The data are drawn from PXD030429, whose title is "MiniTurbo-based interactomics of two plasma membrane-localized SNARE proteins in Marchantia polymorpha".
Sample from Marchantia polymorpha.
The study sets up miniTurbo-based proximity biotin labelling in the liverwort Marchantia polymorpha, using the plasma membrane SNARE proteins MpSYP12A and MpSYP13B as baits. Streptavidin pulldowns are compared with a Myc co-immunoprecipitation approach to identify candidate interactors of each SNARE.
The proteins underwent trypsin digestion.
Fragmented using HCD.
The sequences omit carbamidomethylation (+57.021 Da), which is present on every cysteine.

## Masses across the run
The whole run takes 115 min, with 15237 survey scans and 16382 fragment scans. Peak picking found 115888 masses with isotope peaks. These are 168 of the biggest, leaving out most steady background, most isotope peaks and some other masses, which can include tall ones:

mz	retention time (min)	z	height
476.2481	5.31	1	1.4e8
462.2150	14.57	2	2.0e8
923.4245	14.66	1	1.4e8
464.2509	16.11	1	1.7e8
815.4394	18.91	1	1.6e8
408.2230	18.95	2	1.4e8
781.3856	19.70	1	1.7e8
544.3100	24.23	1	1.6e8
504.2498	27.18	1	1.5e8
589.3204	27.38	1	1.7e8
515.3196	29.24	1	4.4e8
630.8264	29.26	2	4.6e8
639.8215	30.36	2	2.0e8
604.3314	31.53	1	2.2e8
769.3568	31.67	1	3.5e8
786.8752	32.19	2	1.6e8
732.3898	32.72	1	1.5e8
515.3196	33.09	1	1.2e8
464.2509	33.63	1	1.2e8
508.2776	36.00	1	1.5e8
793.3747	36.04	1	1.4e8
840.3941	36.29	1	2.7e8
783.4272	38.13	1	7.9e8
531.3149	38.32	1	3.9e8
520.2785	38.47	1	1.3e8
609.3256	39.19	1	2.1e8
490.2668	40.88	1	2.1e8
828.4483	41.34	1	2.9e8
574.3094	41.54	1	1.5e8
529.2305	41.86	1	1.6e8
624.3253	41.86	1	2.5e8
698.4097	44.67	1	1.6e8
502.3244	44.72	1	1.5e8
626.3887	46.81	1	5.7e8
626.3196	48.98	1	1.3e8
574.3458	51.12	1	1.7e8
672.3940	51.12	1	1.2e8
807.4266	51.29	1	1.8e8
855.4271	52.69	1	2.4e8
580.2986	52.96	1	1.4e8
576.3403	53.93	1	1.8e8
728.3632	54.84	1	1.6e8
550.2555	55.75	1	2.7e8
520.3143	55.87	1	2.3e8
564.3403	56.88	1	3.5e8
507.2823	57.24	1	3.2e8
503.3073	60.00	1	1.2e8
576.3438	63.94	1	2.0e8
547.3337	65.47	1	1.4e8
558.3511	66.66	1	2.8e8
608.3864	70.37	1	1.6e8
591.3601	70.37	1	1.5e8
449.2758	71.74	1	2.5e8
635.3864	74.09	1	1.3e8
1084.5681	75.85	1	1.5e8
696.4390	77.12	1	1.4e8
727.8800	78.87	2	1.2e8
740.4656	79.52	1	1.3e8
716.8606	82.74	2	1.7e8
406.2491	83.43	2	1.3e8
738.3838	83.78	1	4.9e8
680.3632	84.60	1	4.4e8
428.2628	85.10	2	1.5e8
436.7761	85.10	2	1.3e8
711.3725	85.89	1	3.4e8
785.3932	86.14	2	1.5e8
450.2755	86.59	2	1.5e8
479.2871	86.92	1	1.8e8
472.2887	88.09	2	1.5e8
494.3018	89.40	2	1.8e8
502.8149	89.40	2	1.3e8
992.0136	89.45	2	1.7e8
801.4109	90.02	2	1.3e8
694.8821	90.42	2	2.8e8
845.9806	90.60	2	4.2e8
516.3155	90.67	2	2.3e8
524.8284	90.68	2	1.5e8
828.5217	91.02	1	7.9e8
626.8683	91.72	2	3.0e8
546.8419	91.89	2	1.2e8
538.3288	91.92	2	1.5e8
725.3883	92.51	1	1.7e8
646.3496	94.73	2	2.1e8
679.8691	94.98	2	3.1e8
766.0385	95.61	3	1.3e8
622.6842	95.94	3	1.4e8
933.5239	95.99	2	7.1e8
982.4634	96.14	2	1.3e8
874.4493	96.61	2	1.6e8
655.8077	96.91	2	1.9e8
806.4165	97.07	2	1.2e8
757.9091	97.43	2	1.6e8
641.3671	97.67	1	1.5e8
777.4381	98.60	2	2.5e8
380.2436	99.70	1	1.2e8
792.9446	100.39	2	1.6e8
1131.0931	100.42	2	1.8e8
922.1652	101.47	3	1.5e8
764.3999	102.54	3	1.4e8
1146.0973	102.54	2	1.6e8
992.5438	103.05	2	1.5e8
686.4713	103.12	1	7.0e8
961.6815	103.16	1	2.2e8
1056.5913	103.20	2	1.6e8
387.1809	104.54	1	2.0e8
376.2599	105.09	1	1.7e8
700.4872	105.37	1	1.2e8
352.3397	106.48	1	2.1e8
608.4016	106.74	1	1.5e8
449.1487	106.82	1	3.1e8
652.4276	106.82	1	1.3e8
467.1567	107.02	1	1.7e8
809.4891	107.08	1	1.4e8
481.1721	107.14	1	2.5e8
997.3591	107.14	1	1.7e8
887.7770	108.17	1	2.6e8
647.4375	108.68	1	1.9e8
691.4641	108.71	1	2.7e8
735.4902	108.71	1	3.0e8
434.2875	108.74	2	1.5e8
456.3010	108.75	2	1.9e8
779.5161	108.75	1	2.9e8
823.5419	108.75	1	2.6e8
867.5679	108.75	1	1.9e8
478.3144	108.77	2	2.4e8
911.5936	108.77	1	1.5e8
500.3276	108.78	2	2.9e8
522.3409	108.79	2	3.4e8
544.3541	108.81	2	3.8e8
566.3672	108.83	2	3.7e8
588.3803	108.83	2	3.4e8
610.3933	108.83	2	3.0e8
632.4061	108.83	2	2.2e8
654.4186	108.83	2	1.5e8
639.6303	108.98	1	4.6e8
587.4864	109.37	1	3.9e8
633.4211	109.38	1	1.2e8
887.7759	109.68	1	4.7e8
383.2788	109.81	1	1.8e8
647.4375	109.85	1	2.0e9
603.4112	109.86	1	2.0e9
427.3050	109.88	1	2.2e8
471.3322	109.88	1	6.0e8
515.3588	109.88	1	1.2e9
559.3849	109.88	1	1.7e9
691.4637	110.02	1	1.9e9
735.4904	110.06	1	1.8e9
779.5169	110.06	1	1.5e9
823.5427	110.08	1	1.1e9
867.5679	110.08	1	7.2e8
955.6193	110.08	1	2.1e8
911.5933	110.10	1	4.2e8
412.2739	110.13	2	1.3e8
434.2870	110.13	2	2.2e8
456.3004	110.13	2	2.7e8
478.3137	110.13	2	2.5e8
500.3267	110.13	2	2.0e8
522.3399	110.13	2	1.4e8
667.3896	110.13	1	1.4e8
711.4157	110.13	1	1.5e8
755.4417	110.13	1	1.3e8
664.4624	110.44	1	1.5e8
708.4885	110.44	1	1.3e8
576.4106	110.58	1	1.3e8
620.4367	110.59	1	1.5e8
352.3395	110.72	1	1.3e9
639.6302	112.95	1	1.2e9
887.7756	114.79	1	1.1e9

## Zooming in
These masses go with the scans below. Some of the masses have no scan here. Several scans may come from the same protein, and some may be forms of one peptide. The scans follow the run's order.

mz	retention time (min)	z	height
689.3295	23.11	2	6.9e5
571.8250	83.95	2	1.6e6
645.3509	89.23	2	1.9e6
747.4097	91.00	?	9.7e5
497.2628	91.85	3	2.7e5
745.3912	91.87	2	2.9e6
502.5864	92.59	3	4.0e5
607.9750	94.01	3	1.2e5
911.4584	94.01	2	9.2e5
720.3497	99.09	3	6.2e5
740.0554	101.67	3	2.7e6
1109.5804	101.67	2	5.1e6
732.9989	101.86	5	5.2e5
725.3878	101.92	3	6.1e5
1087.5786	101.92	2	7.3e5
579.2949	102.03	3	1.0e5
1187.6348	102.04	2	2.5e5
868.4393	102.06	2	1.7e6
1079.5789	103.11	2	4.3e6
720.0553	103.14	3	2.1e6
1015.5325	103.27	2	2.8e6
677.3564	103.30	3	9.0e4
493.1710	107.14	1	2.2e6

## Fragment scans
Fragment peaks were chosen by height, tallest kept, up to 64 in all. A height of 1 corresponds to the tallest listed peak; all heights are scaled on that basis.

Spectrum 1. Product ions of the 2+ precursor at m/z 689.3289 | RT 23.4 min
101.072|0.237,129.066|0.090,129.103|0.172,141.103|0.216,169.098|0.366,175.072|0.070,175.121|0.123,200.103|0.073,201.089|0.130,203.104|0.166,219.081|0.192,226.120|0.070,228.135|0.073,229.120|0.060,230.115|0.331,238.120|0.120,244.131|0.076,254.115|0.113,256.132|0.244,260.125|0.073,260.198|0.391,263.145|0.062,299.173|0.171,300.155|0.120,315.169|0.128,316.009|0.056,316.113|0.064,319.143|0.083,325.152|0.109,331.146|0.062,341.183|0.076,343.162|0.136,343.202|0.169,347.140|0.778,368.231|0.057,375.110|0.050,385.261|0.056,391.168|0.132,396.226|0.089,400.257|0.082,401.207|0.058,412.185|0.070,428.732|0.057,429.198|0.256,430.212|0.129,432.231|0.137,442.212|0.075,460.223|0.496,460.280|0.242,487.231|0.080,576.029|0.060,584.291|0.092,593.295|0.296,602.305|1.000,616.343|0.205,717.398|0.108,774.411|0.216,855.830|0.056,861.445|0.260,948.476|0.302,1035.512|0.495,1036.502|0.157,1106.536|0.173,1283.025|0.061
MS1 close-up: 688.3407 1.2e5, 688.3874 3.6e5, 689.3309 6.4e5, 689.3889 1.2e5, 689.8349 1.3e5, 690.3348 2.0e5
Peaks accounted for: 175.121 -> y1+, 385.261 -> y3+, 616.343 -> y6+, 717.398 -> y7+, 774.411 -> y8+, 861.445 -> y9+, 948.476 -> y10+, 1035.512 -> y11+, 1106.536 -> y12+, 602.305 -> y13++, 175.072 -> b2+, 343.162 -> b4+, 368.231 -> y3-NH3+, 593.295 -> y13-H2O++, 254.115 -> b3-H2O+, 325.152 -> b4-H2O+, 412.185 -> b5-H2O+, 244.131 -> a3+, 315.169 -> a4+, 238.120 -> internal-SPA-H2O, 256.132 -> internal-SPA
Peptide call: SSPASSSGTGSSPIR - highly likely, 90%
Protein: Serine aminopeptidase S33 domain-containing protein (AXG93_2091s1170, A0A176W6F0)

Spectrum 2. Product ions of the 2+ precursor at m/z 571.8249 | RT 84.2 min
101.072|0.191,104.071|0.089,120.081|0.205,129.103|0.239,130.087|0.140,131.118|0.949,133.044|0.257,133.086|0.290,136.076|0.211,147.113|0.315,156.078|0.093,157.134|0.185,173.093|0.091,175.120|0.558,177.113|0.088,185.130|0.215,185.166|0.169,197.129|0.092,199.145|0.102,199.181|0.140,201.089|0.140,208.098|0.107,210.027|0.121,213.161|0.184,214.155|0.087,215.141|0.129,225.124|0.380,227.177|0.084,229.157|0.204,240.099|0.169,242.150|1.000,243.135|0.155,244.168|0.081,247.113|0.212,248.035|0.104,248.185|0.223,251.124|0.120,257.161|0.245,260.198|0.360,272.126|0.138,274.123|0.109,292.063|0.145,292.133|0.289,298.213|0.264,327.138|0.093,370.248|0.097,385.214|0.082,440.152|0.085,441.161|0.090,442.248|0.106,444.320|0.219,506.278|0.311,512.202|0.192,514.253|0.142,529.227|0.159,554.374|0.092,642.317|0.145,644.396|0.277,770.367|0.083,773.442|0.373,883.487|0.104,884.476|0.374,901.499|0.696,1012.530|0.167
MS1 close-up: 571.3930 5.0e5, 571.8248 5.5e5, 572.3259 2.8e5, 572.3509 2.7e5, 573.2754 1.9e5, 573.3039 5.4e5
Peaks accounted for: 147.113 -> y1+, 260.198 -> y2+, 444.320 -> y4+, 644.396 -> y6+, 773.442 -> y7+, 901.499 -> y8+, 242.150 -> b2+, 770.367 -> b7+, 129.103 -> y1-H2O+, 130.087 -> y1-NH3+, 883.487 -> y8-H2O+, 884.476 -> y8-NH3+, 442.248 -> y8-H2O++, 1012.530 -> y9-NH3+, 506.278 -> y9-H2O++, 225.124 -> b2-NH3+, 214.155 -> a2+, 272.126 -> internal-AEA, 298.213 -> internal-AII, 101.072 -> imm Q
Peptide call: LQQEAEAIIK - almost certain, 99%
Protein: ATP synthase subunit b', chloroplastic (AXG93_3911s1640, A0A176W4E8)

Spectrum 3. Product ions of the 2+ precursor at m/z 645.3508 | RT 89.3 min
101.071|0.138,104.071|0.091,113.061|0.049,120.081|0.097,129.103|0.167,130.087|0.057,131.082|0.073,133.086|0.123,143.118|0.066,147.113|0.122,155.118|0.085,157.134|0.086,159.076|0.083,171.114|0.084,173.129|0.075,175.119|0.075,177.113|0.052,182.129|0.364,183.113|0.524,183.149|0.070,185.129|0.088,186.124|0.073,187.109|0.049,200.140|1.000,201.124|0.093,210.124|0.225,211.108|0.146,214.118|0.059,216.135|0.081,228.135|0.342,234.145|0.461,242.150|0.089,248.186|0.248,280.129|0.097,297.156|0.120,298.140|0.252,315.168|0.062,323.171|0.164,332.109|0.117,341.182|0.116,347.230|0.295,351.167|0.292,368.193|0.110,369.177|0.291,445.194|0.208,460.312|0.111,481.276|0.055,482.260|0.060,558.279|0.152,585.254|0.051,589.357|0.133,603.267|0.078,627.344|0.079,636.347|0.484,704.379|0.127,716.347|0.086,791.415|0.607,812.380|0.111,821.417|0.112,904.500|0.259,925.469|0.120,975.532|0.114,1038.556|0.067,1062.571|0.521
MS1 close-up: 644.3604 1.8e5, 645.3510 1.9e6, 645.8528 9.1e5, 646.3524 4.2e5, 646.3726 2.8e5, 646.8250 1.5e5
Peaks accounted for: 147.113 -> y1+, 234.145 -> y2+, 347.230 -> y3+, 460.312 -> y4+, 589.357 -> y5+, 704.379 -> y6+, 791.415 -> y7+, 904.500 -> y8+, 975.532 -> y9+, 1062.571 -> y10+, 228.135 -> b2+, 315.168 -> b3+, 129.103 -> y1-H2O+, 130.087 -> y1-NH3+, 216.135 -> y2-H2O+, 210.124 -> b2-H2O+, 211.108 -> b2-NH3+, 297.156 -> b3-H2O+, 298.140 -> b3-NH3+, 368.193 -> b4-H2O+, 369.177 -> b4-NH3+, 481.276 -> b5-H2O+, 482.260 -> b5-NH3+, 812.380 -> b8-H2O+, 925.469 -> b9-H2O+, 1038.556 -> b10-H2O+, 101.071 -> a1+, 200.140 -> a2+, 636.347 -> precursor-H2O++, 131.082 -> internal-SA-CO, 157.134 -> internal-AL-CO, 159.076 -> internal-SA, 173.129 -> internal-LS-CO, 183.113 -> internal-LS-H2O, 185.129 -> internal-AL, 187.109 -> internal-VS, 201.124 -> internal-LS, 332.109 -> internal-SDE, 445.194 -> internal-LSDE
Peptide call: QVSALSDEIISK - almost certain, 99%
Protein: ATP synthase subunit b', chloroplastic (AXG93_3911s1640, A0A176W4E8)

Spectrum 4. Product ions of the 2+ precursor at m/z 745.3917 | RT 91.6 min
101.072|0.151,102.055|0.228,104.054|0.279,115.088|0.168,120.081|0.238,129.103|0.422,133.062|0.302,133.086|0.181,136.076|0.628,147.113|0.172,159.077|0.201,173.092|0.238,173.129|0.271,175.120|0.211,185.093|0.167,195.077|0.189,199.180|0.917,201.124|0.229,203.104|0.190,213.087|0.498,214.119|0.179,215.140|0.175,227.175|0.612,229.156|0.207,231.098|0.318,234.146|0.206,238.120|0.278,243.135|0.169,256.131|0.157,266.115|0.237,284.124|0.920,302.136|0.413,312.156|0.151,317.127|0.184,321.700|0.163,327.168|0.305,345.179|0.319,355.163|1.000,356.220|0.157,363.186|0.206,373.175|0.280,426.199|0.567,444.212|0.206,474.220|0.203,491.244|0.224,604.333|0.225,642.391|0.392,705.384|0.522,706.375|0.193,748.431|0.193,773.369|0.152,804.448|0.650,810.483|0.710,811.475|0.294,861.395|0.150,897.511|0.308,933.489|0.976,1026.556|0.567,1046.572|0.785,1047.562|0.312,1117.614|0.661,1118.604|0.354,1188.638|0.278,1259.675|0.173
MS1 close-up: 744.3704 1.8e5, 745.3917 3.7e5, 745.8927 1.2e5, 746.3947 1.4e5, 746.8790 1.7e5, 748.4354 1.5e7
Peaks accounted for: 147.113 -> y1+, 234.146 -> y2+, 363.186 -> y3+, 491.244 -> y4+, 604.333 -> y5+, 705.384 -> y6+, 804.448 -> y7+, 933.489 -> y8+, 1046.572 -> y9+, 1117.614 -> y10+, 1188.638 -> y11+, 1259.675 -> y12+, 231.098 -> b2+, 302.136 -> b3+, 373.175 -> b4+, 444.212 -> b5+, 129.103 -> y1-H2O+, 345.179 -> y3-H2O+, 474.220 -> y4-NH3+, 213.087 -> b2-H2O+, 284.124 -> b3-H2O+, 355.163 -> b4-H2O+, 426.199 -> b5-H2O+, 102.055 -> a1+, 203.104 -> a2+, 173.092 -> internal-TA, 173.129 -> internal-VT-CO, 201.124 -> internal-VT, 214.119 -> internal-AAA, 215.140 -> internal-TL, 243.135 -> internal-LE, 101.072 -> imm Q
Peptide call: ETAAALEVTLQESK - almost certain, 99%
Protein: ATP synthase subunit b', chloroplastic (AXG93_3911s1640, A0A176W4E8)

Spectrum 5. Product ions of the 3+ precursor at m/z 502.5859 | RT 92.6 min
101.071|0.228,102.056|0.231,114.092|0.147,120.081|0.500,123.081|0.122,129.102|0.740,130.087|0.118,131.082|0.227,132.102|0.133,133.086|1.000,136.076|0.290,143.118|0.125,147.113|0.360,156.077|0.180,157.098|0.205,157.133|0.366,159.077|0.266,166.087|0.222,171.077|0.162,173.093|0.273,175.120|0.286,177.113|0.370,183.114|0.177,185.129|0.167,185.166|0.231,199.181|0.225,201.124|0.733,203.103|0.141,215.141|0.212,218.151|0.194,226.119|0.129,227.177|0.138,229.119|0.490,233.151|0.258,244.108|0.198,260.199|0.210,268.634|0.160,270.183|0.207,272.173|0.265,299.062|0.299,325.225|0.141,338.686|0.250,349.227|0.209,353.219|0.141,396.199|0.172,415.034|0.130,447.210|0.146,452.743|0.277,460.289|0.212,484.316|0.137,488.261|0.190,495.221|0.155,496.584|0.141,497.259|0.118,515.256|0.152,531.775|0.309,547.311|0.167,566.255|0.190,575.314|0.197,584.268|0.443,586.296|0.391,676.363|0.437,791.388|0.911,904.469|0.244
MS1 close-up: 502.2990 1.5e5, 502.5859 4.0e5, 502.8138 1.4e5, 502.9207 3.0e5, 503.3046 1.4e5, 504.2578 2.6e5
Peaks accounted for: 147.113 -> y1+, 218.151 -> y2+, 460.289 -> y4+, 575.314 -> y5+, 676.363 -> y6+, 338.686 -> y6++, 791.388 -> y7+, 396.199 -> y7++, 904.469 -> y8+, 452.743 -> y8++, 488.261 -> y9++, 531.775 -> y10++, 129.102 -> y1-H2O+, 130.087 -> y1-NH3+, 201.124 -> y2-NH3+, 584.268 -> b6-H2O+, 101.071 -> a1+, 496.584 -> precursor-H2O+++
Peptide call: QSDLSALDTDNKAK - almost certain, 99%
Protein: Serine aminopeptidase S33 domain-containing protein (AXG93_2091s1170, A0A176W6F0)

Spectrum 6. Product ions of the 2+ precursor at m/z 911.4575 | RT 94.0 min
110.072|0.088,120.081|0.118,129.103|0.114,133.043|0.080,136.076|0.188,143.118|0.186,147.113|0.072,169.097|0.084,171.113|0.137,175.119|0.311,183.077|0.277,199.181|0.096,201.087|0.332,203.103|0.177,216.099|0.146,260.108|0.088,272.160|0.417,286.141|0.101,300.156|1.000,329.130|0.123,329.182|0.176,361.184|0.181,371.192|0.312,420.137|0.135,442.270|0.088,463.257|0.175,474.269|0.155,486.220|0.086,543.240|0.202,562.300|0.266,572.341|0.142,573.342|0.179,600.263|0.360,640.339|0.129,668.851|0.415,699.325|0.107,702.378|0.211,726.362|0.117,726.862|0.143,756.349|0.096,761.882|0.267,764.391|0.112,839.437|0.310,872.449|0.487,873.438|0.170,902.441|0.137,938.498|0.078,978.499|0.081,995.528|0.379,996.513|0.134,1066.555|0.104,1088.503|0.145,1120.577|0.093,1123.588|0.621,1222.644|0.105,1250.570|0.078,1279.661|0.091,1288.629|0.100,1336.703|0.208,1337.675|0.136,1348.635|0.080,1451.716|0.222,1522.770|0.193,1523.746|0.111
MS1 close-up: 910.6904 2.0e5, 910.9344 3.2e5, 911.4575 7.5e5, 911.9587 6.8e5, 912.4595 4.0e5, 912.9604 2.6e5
Peaks accounted for: 175.119 -> y1+, 361.184 -> y3+, 474.269 -> y4+, 573.342 -> y5+, 702.378 -> y6+, 839.437 -> y7+, 938.498 -> y8+, 995.528 -> y9+, 1066.555 -> y10+, 1123.588 -> y11+, 562.300 -> y11++, 1222.644 -> y12+, 1279.661 -> y13+, 640.339 -> y13++, 1336.703 -> y14+, 668.851 -> y14++, 1451.716 -> y15+, 726.362 -> y15++, 1522.770 -> y16+, 761.882 -> y16++, 201.087 -> b2+, 300.156 -> b3+, 371.192 -> b4+, 486.220 -> b5+, 543.240 -> b6+, 600.263 -> b7+, 699.325 -> b8+, 756.349 -> b9+, 1348.635 -> b15+, 978.499 -> y9-NH3+, 183.077 -> b2-H2O+, 272.160 -> a3+, 902.441 -> precursor-H2O++, 143.118 -> internal-AV-CO, 171.113 -> internal-AV, 286.141 -> internal-VAD, 110.072 -> imm H, 726.862 -> y15++ 13C
Peptide call: [Acetyl]-SAVADGGVGAGVHEVLGER - almost certain, 99%
Protein: ABC transporter domain-containing protein (AXG93_4201s1400, A0A176WB83)

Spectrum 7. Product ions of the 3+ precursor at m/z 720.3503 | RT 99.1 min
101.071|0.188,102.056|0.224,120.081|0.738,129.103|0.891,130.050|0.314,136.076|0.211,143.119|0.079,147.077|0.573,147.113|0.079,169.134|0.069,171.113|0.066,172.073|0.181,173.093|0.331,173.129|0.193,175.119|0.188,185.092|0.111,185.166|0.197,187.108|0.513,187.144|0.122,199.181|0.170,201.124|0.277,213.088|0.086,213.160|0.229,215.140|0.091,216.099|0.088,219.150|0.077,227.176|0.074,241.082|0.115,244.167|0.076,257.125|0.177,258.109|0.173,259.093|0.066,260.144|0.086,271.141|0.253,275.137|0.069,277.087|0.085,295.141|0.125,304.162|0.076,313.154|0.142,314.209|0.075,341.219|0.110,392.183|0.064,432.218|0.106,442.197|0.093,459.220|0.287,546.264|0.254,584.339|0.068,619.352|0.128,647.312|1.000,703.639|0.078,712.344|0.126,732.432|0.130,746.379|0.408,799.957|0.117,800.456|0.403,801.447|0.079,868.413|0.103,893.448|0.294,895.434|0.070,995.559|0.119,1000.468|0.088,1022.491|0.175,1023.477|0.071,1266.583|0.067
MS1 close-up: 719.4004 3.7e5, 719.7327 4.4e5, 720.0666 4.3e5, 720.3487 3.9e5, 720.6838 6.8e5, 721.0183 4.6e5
Peaks accounted for: 175.119 -> y1+, 304.162 -> y2+, 432.218 -> y3+, 546.264 -> y4+, 647.312 -> y5+, 746.379 -> y6+, 893.448 -> y7+, 1022.491 -> y8+, 619.352 -> b5+, 732.432 -> b6+, 1266.583 -> b10+, 392.183 -> internal-DYL, 101.071 -> imm Q, 102.056 -> imm E, 120.081 -> imm F, 136.076 -> imm Y
Peptide call: VKDYLLM[Oxidation]EEEFVTNQER - almost certain, 99%
Protein: AAA+ ATPase domain-containing protein (AXG93_1952s1040, A0A176WL91)

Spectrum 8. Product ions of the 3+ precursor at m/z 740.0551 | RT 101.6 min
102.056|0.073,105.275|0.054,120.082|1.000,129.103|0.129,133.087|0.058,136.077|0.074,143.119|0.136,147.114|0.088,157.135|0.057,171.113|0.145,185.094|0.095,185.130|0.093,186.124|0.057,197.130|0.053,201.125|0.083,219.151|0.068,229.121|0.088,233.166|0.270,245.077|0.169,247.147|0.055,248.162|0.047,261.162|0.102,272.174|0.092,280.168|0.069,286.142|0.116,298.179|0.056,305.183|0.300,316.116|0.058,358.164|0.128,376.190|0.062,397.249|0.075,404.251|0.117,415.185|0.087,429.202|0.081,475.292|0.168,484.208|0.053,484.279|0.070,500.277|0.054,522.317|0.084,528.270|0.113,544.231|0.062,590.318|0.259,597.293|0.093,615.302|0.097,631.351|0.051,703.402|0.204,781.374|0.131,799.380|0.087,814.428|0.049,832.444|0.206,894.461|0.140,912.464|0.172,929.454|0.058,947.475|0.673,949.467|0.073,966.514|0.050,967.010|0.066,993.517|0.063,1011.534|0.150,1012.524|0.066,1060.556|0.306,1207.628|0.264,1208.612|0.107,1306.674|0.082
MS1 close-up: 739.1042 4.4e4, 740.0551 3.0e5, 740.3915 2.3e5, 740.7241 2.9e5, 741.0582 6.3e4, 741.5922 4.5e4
Peaks accounted for: 147.114 -> y1+, 248.162 -> y2+, 305.183 -> y3+, 404.251 -> y4+, 475.292 -> y5+, 590.318 -> y6+, 703.402 -> y7+, 832.444 -> y8+, 947.475 -> y9+, 1060.556 -> y10+, 1207.628 -> y11+, 967.010 -> y18++, 171.113 -> b2+, 286.142 -> b3+, 415.185 -> b4+, 528.270 -> b5+, 615.302 -> b6+, 799.380 -> b8+, 912.464 -> b9+, 1011.534 -> b10+, 129.103 -> y1-H2O+, 814.428 -> y8-H2O+, 929.454 -> y9-H2O+, 597.293 -> b6-H2O+, 781.374 -> b8-H2O+, 894.461 -> b9-H2O+, 993.517 -> b10-H2O+, 143.119 -> a2+, 500.277 -> a5+, 185.094 -> internal-SP, 201.125 -> internal-LS, 219.151 -> internal-VF-CO, 229.121 -> internal-ID, 233.166 -> internal-FI-CO, 245.077 -> internal-DE, 247.147 -> internal-VF, 261.162 -> internal-FI, 280.168 -> internal-LSP-H2O, 298.179 -> internal-LSP, 316.116 -> internal-ADE, 358.164 -> internal-DEL, 376.190 -> internal-FID, 397.249 -> internal-PSIV, 429.202 -> internal-ADEL, 102.056 -> imm E, 120.082 -> imm F
Peptide call: VADELSPSIVFIDEIDAVGTK - almost certain, 99%
Protein: AAA+ ATPase domain-containing protein (AXG93_1952s1040, A0A176WL91)

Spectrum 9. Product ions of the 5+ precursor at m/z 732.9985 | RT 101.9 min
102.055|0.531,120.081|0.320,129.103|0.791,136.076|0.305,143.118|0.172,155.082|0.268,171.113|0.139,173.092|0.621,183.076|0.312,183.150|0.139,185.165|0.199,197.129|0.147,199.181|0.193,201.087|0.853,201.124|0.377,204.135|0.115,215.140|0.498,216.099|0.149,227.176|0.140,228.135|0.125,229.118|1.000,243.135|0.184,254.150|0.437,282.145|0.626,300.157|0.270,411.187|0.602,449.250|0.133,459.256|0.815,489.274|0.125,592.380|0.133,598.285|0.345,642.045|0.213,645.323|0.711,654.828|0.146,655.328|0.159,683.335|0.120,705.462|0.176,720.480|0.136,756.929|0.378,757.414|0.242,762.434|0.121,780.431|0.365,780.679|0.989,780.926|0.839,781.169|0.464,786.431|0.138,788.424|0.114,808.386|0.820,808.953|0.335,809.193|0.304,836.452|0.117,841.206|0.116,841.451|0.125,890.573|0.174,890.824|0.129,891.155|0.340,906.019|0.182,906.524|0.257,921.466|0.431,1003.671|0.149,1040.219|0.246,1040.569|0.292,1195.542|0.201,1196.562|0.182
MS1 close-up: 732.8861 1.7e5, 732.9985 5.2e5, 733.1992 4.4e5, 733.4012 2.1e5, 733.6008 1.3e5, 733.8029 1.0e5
Peaks accounted for: 204.135 -> y2+, 459.256 -> y5+, 645.323 -> y7+, 808.386 -> y8+, 921.466 -> y9+, 756.929 -> y15++, 906.019 -> y18++, 642.045 -> y19+++, 890.824 -> y25+++, 1040.219 -> y29+++, 201.087 -> b2+, 300.157 -> b3+, 129.103 -> y1-H2O+, 183.076 -> b2-H2O+, 282.145 -> b3-H2O+, 411.187 -> b4-H2O+, 102.055 -> a1+, 173.092 -> a2+, 216.099 -> internal-GTG, 449.250 -> internal-PLTH, 592.380 -> internal-PPKGVI, 136.076 -> imm Y, 891.155 -> y25+++ 13C, 906.524 -> y18++ 13C
Peptide call: EAVELPLTHPELYEDIGIKPPKGVILYGEPGTGK isolated at M+1 - highly likely, 90%
Protein: AAA+ ATPase domain-containing protein (AXG93_1952s1040, A0A176WL91)

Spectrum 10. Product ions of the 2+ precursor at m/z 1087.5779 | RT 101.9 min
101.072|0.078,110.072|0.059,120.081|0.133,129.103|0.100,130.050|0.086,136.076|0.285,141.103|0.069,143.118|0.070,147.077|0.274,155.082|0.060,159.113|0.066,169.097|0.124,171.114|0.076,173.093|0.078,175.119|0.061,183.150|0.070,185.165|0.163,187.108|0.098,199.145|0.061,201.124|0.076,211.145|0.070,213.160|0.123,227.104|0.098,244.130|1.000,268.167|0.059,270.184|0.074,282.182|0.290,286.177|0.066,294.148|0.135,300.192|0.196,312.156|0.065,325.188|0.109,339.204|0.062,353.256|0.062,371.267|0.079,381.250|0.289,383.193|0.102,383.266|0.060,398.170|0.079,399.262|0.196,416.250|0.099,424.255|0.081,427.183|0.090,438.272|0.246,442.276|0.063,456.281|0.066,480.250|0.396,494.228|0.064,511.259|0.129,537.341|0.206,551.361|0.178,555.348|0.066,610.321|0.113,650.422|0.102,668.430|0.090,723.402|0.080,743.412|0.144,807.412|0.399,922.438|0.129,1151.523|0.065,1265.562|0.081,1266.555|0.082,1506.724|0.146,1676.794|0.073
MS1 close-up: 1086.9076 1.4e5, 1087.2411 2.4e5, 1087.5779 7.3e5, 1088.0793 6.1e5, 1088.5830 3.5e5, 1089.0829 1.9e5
Peaks accounted for: 294.148 -> y2+, 480.250 -> y4+, 807.412 -> y7+, 922.438 -> y8+, 1265.562 -> y11+, 1506.724 -> y13+, 213.160 -> b2+, 300.192 -> b3+, 399.262 -> b4+, 555.348 -> b6+, 668.430 -> b7+, 129.103 -> y1-H2O+, 416.250 -> y4-CH4SO+, 743.412 -> y7-CH4SO+, 282.182 -> b3-H2O+, 381.250 -> b4-H2O+, 537.341 -> b6-H2O+, 650.422 -> b7-H2O+, 185.165 -> a2+, 371.267 -> a4+, 268.167 -> internal-SVV-H2O, 270.184 -> internal-VGI, 286.177 -> internal-SVV, 312.156 -> internal-VDP, 383.266 -> internal-VGIL, 101.072 -> imm Q, 1266.555 -> y11+ 13C
Peptide call: VLSVVGILQDEVDPMVSVM[Oxidation]K - almost certain, 98%
Protein: AAA+ ATPase domain-containing protein (AXG93_1952s1040, A0A176WL91)

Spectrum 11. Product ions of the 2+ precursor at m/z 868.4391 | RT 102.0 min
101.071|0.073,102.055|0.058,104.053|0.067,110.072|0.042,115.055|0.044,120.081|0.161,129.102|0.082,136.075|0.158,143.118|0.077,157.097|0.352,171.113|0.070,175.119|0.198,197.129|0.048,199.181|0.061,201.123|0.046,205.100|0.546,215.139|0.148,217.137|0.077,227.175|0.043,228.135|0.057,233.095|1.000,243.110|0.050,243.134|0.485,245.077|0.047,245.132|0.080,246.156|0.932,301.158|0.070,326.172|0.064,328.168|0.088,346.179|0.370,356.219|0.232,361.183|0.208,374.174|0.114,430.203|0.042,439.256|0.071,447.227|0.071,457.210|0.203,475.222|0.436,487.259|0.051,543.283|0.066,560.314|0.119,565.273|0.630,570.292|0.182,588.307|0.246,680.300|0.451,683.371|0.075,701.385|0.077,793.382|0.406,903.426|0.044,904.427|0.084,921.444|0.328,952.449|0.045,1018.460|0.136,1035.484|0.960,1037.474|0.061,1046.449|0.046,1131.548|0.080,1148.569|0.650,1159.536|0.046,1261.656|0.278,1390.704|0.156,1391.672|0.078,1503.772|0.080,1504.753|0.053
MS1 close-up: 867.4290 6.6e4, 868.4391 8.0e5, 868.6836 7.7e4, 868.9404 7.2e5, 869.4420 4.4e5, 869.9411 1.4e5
Peaks accounted for: 175.119 -> y1+, 246.156 -> y2+, 361.183 -> y3+, 565.273 -> y5+, 680.300 -> y6+, 793.382 -> y7+, 921.444 -> y8+, 1035.484 -> y9+, 1148.569 -> y10+, 1261.656 -> y11+, 1390.704 -> y12+, 1503.772 -> y13+, 233.095 -> b2+, 346.179 -> b3+, 475.222 -> b4+, 588.307 -> b5+, 701.385 -> b6+, 903.426 -> y8-H2O+, 1018.460 -> y9-NH3+, 1131.548 -> y10-NH3+, 328.168 -> b3-H2O+, 457.210 -> b4-H2O+, 570.292 -> b5-H2O+, 205.100 -> a2+, 447.227 -> a4+, 560.314 -> a5+, 199.181 -> internal-LL-CO, 215.139 -> internal-LE-CO, 217.137 -> internal-ML-CO, 227.175 -> internal-LL, 228.135 -> internal-LN, 243.110 -> internal-NQ, 243.134 -> internal-LE, 245.132 -> internal-ML, 356.219 -> internal-LEL, 374.174 -> internal-MLE, 487.259 -> internal-MLEL, 101.071 -> imm Q, 102.055 -> imm E, 104.053 -> imm M, 120.081 -> imm F
Peptide call: TMLELLNQLDGFDAR - almost certain, 99%
Protein: AAA+ ATPase domain-containing protein (AXG93_1952s1040, A0A176WL91)

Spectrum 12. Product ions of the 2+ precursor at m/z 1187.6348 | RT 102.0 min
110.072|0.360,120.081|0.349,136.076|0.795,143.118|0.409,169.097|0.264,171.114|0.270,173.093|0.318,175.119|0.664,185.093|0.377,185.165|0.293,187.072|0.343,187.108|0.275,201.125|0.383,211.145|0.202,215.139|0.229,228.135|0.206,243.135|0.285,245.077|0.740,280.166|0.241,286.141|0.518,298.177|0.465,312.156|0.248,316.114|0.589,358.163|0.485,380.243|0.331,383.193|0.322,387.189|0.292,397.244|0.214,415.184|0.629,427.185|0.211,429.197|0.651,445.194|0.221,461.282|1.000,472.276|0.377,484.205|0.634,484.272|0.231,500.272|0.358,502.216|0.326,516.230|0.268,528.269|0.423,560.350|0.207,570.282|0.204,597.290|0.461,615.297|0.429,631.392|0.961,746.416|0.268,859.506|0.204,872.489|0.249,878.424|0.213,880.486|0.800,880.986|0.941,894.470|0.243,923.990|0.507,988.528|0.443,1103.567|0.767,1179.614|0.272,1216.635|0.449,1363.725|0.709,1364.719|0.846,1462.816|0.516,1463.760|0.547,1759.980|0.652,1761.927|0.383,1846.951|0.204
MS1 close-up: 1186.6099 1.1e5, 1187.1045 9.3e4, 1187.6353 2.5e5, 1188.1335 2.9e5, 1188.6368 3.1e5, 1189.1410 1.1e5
Compared with scan 8, the neutral mass is about 156.11 Da heavier. The peaks in common include scan 8's b2+, b3+, b4+, b5+ and b6+. Shifted by that mass: scan 8's y4+ to 560.350 (y5+ here), y5+ to 631.392 (y6+ here), y6+ to 746.416 (y7+ here), y7+ to 859.506 (y8+ here), y9+ to 1103.567 (y10+ here).
Peaks accounted for: 175.119 -> y1+, 461.282 -> y4+, 560.350 -> y5+, 631.392 -> y6+, 746.416 -> y7+, 859.506 -> y8+, 988.528 -> y9+, 1103.567 -> y10+, 1216.635 -> y11+, 1363.725 -> y12+, 1462.816 -> y13+, 1759.980 -> y16+, 880.486 -> y16++, 923.990 -> y17++, 171.114 -> b2+, 286.141 -> b3+, 415.184 -> b4+, 528.269 -> b5+, 615.297 -> b6+, 597.290 -> b6-H2O+, 894.470 -> b9-H2O+, 143.118 -> a2+, 387.189 -> a4+, 500.272 -> a5+, 185.093 -> internal-SP, 187.072 -> internal-AD, 201.125 -> internal-LS, 215.139 -> internal-EL-CO, 228.135 -> internal-AVG, 243.135 -> internal-EL, 245.077 -> internal-DE, 280.166 -> internal-LSP-H2O, 298.177 -> internal-LSP, 316.114 -> internal-ADE, 358.163 -> internal-DEL, 397.244 -> internal-PSIV, 429.197 -> internal-ADEL, 445.194 -> internal-DELS, 120.081 -> imm F, 880.986 -> y16++ 13C, 1364.719 -> y12+ 13C
Peptide call: VADELSPSIVFIDEIDAVGTKR - almost certain, 99%
Protein: AAA+ ATPase domain-containing protein (AXG93_1952s1040, A0A176WL91)

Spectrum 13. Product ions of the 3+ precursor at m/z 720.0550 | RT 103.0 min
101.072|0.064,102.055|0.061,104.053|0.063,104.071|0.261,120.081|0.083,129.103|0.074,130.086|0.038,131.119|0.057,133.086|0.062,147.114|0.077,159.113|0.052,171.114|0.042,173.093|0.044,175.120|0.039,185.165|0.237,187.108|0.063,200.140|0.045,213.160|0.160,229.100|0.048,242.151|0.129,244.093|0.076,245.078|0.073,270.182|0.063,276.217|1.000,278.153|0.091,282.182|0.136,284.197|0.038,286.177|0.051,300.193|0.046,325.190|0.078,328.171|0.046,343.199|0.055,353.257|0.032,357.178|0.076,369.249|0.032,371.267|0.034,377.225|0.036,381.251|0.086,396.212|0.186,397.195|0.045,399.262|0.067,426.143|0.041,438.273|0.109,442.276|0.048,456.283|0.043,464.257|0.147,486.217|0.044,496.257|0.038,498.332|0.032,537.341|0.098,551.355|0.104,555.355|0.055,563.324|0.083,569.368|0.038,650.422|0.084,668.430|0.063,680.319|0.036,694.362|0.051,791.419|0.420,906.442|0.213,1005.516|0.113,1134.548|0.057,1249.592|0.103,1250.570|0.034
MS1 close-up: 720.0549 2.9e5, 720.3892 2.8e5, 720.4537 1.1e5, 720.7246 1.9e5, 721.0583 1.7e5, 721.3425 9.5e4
Against scan 10, this peptide measures about 16.00 Da lighter. Shared peaks include that scan's b2+, b3+, b4+, b6+ and b7+. Shifted by that mass: scan 10's y2+ to 278.153, y4+ to 464.257, y7+ to 791.419, y8+ to 906.442, y11+ to 1249.592.
Peaks accounted for: 147.114 -> y1+, 278.153 -> y2+, 377.225 -> y3+, 464.257 -> y4+, 563.324 -> y5+, 694.362 -> y6+, 791.419 -> y7+, 396.212 -> y7++, 906.442 -> y8+, 1005.516 -> y9+, 1134.548 -> y10+, 1249.592 -> y11+, 213.160 -> b2+, 300.193 -> b3+, 399.262 -> b4+, 498.332 -> b5+, 555.355 -> b6+, 668.430 -> b7+, 129.103 -> y1-H2O+, 130.086 -> y1-NH3+, 680.319 -> y12-H2O++, 282.182 -> b3-H2O+, 381.251 -> b4-H2O+, 537.341 -> b6-H2O+, 650.422 -> b7-H2O+, 185.165 -> a2+, 371.267 -> a4+, 159.113 -> internal-SV-CO, 171.114 -> internal-GI, 187.108 -> internal-SV, 229.100 -> internal-PM, 242.151 -> internal-LQ, 244.093 -> internal-QD, 245.078 -> internal-DE, 270.182 -> internal-VGI, 284.197 -> internal-GIL, 286.177 -> internal-SVV, 328.171 -> internal-PMV, 343.199 -> internal-SVVG, 357.178 -> internal-LQD, 369.249 -> internal-VVGI, 101.072 -> imm Q, 102.055 -> imm E, 104.053 -> imm M
Peptide call: VLSVVGILQDEVDPMVSVMK - almost certain, 99%
Protein: AAA+ ATPase domain-containing protein (AXG93_1952s1040, A0A176WL91)

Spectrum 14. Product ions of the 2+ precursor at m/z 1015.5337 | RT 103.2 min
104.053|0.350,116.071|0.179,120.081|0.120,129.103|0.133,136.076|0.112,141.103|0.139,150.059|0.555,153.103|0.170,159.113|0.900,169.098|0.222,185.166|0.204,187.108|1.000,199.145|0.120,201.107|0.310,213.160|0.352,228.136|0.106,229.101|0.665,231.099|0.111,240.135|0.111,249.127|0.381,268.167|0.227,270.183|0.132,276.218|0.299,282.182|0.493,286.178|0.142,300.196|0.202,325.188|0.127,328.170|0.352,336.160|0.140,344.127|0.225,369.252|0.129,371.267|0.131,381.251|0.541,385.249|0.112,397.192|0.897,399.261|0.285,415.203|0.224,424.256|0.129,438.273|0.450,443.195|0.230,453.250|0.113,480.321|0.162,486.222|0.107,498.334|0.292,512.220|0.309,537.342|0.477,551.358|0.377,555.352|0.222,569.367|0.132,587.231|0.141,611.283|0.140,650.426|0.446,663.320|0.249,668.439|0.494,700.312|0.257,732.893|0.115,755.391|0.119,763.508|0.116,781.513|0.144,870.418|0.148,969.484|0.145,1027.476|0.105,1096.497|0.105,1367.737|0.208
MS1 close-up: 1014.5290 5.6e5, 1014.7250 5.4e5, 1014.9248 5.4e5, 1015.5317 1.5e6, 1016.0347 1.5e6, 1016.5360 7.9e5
Against scan 13, this peptide measures about 128.09 Da lighter. Shared peaks include that scan's b2+, b3+, b4+, b5+, b6+ and b7+. Moved by the same mass: scan 13's y2+ to 150.059 (y1+ here), y3+ to 249.127 (y2+ here), y4+ to 336.160 (y3+ here), y7+ to 663.320 (y6+ here).
Peaks accounted for: 150.059 -> y1+, 249.127 -> y2+, 336.160 -> y3+, 663.320 -> y6+, 213.160 -> b2+, 300.196 -> b3+, 399.261 -> b4+, 498.334 -> b5+, 555.352 -> b6+, 668.439 -> b7+, 781.513 -> b8+, 1367.737 -> b13+, 282.182 -> b3-H2O+, 381.251 -> b4-H2O+, 480.321 -> b5-H2O+, 537.342 -> b6-H2O+, 650.426 -> b7-H2O+, 763.508 -> b8-H2O+, 185.166 -> a2+, 371.267 -> a4+, 268.167 -> internal-SVV-H2O, 270.183 -> internal-VGI, 286.178 -> internal-SVV, 328.170 -> internal-PMV, 344.127 -> internal-DPM, 369.252 -> internal-VVGI, 415.203 -> internal-PMVS, 443.195 -> internal-VDPM, 486.222 -> internal-LQDE, 104.053 -> imm M
Peptide call: VLSVVGILQDEVDPMVSVM - almost certain, 99%
Protein: AAA+ ATPase domain-containing protein (AXG93_1952s1040, A0A176WL91)

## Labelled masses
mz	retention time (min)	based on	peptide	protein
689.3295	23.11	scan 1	SSPASSSGTGSSPIR	Serine aminopeptidase S33 domain-containing protein (A0A176W6F0)
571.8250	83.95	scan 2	LQQEAEAIIK	ATP synthase subunit b', chloroplastic (A0A176W4E8)
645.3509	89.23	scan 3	QVSALSDEIISK	ATP synthase subunit b', chloroplastic (A0A176W4E8)
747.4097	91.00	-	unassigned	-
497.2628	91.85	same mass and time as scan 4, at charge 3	ETAAALEVTLQESK	ATP synthase subunit b', chloroplastic (A0A176W4E8)
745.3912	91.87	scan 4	ETAAALEVTLQESK	ATP synthase subunit b', chloroplastic (A0A176W4E8)
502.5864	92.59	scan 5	QSDLSALDTDNKAK	Serine aminopeptidase S33 domain-containing protein (A0A176W6F0)
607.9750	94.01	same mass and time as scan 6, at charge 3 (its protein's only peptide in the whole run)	[Acetyl]-SAVADGGVGAGVHEVLGER	ABC transporter domain-containing protein (A0A176WB83) (rests on one peptide)
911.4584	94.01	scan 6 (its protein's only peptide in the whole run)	[Acetyl]-SAVADGGVGAGVHEVLGER	ABC transporter domain-containing protein (A0A176WB83) (rests on one peptide)
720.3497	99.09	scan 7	VKDYLLM[Oxidation]EEEFVTNQER	AAA+ ATPase domain-containing protein (A0A176WL91)
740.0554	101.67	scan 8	VADELSPSIVFIDEIDAVGTK	AAA+ ATPase domain-containing protein (A0A176WL91)
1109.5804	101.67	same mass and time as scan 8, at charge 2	VADELSPSIVFIDEIDAVGTK	AAA+ ATPase domain-containing protein (A0A176WL91)
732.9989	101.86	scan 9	EAVELPLTHPELYEDIGIKPPKGVILYGEPGTGK isolated at M+1	AAA+ ATPase domain-containing protein (A0A176WL91)
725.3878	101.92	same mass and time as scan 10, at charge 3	VLSVVGILQDEVDPMVSVM[Oxidation]K	AAA+ ATPase domain-containing protein (A0A176WL91)
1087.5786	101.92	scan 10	VLSVVGILQDEVDPMVSVM[Oxidation]K	AAA+ ATPase domain-containing protein (A0A176WL91)
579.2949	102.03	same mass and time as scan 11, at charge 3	TMLELLNQLDGFDAR	AAA+ ATPase domain-containing protein (A0A176WL91)
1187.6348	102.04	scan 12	VADELSPSIVFIDEIDAVGTKR	AAA+ ATPase domain-containing protein (A0A176WL91)
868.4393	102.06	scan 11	TMLELLNQLDGFDAR	AAA+ ATPase domain-containing protein (A0A176WL91)
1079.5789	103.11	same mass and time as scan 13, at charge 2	VLSVVGILQDEVDPMVSVMK	AAA+ ATPase domain-containing protein (A0A176WL91)
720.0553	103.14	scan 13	VLSVVGILQDEVDPMVSVMK	AAA+ ATPase domain-containing protein (A0A176WL91)
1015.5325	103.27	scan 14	VLSVVGILQDEVDPMVSVM	AAA+ ATPase domain-containing protein (A0A176WL91)
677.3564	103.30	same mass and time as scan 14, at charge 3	VLSVVGILQDEVDPMVSVM	AAA+ ATPase domain-containing protein (A0A176WL91)
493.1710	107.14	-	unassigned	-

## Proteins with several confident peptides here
- Scans 1 and 5: 2 peptides of Serine aminopeptidase S33 domain-containing protein (AXG93_2091s1170, A0A176W6F0). These scans cover residues 344-372 of its 401 residues.
- Scans 2, 3 and 4: 3 peptides of ATP synthase subunit b', chloroplastic (AXG93_3911s1640, A0A176W4E8). These scans cover residues 245-254, 270-283 and 311-322 of its 328 residues.
- Scans 7, 8, 9, 10, 11, 12, 13 and 14: 7 peptides of AAA+ ATPase domain-containing protein (AXG93_1952s1040, A0A176WL91). These scans cover residues 72-88, 160-179, 203-236, 277-298 and 312-326 of its 444 residues.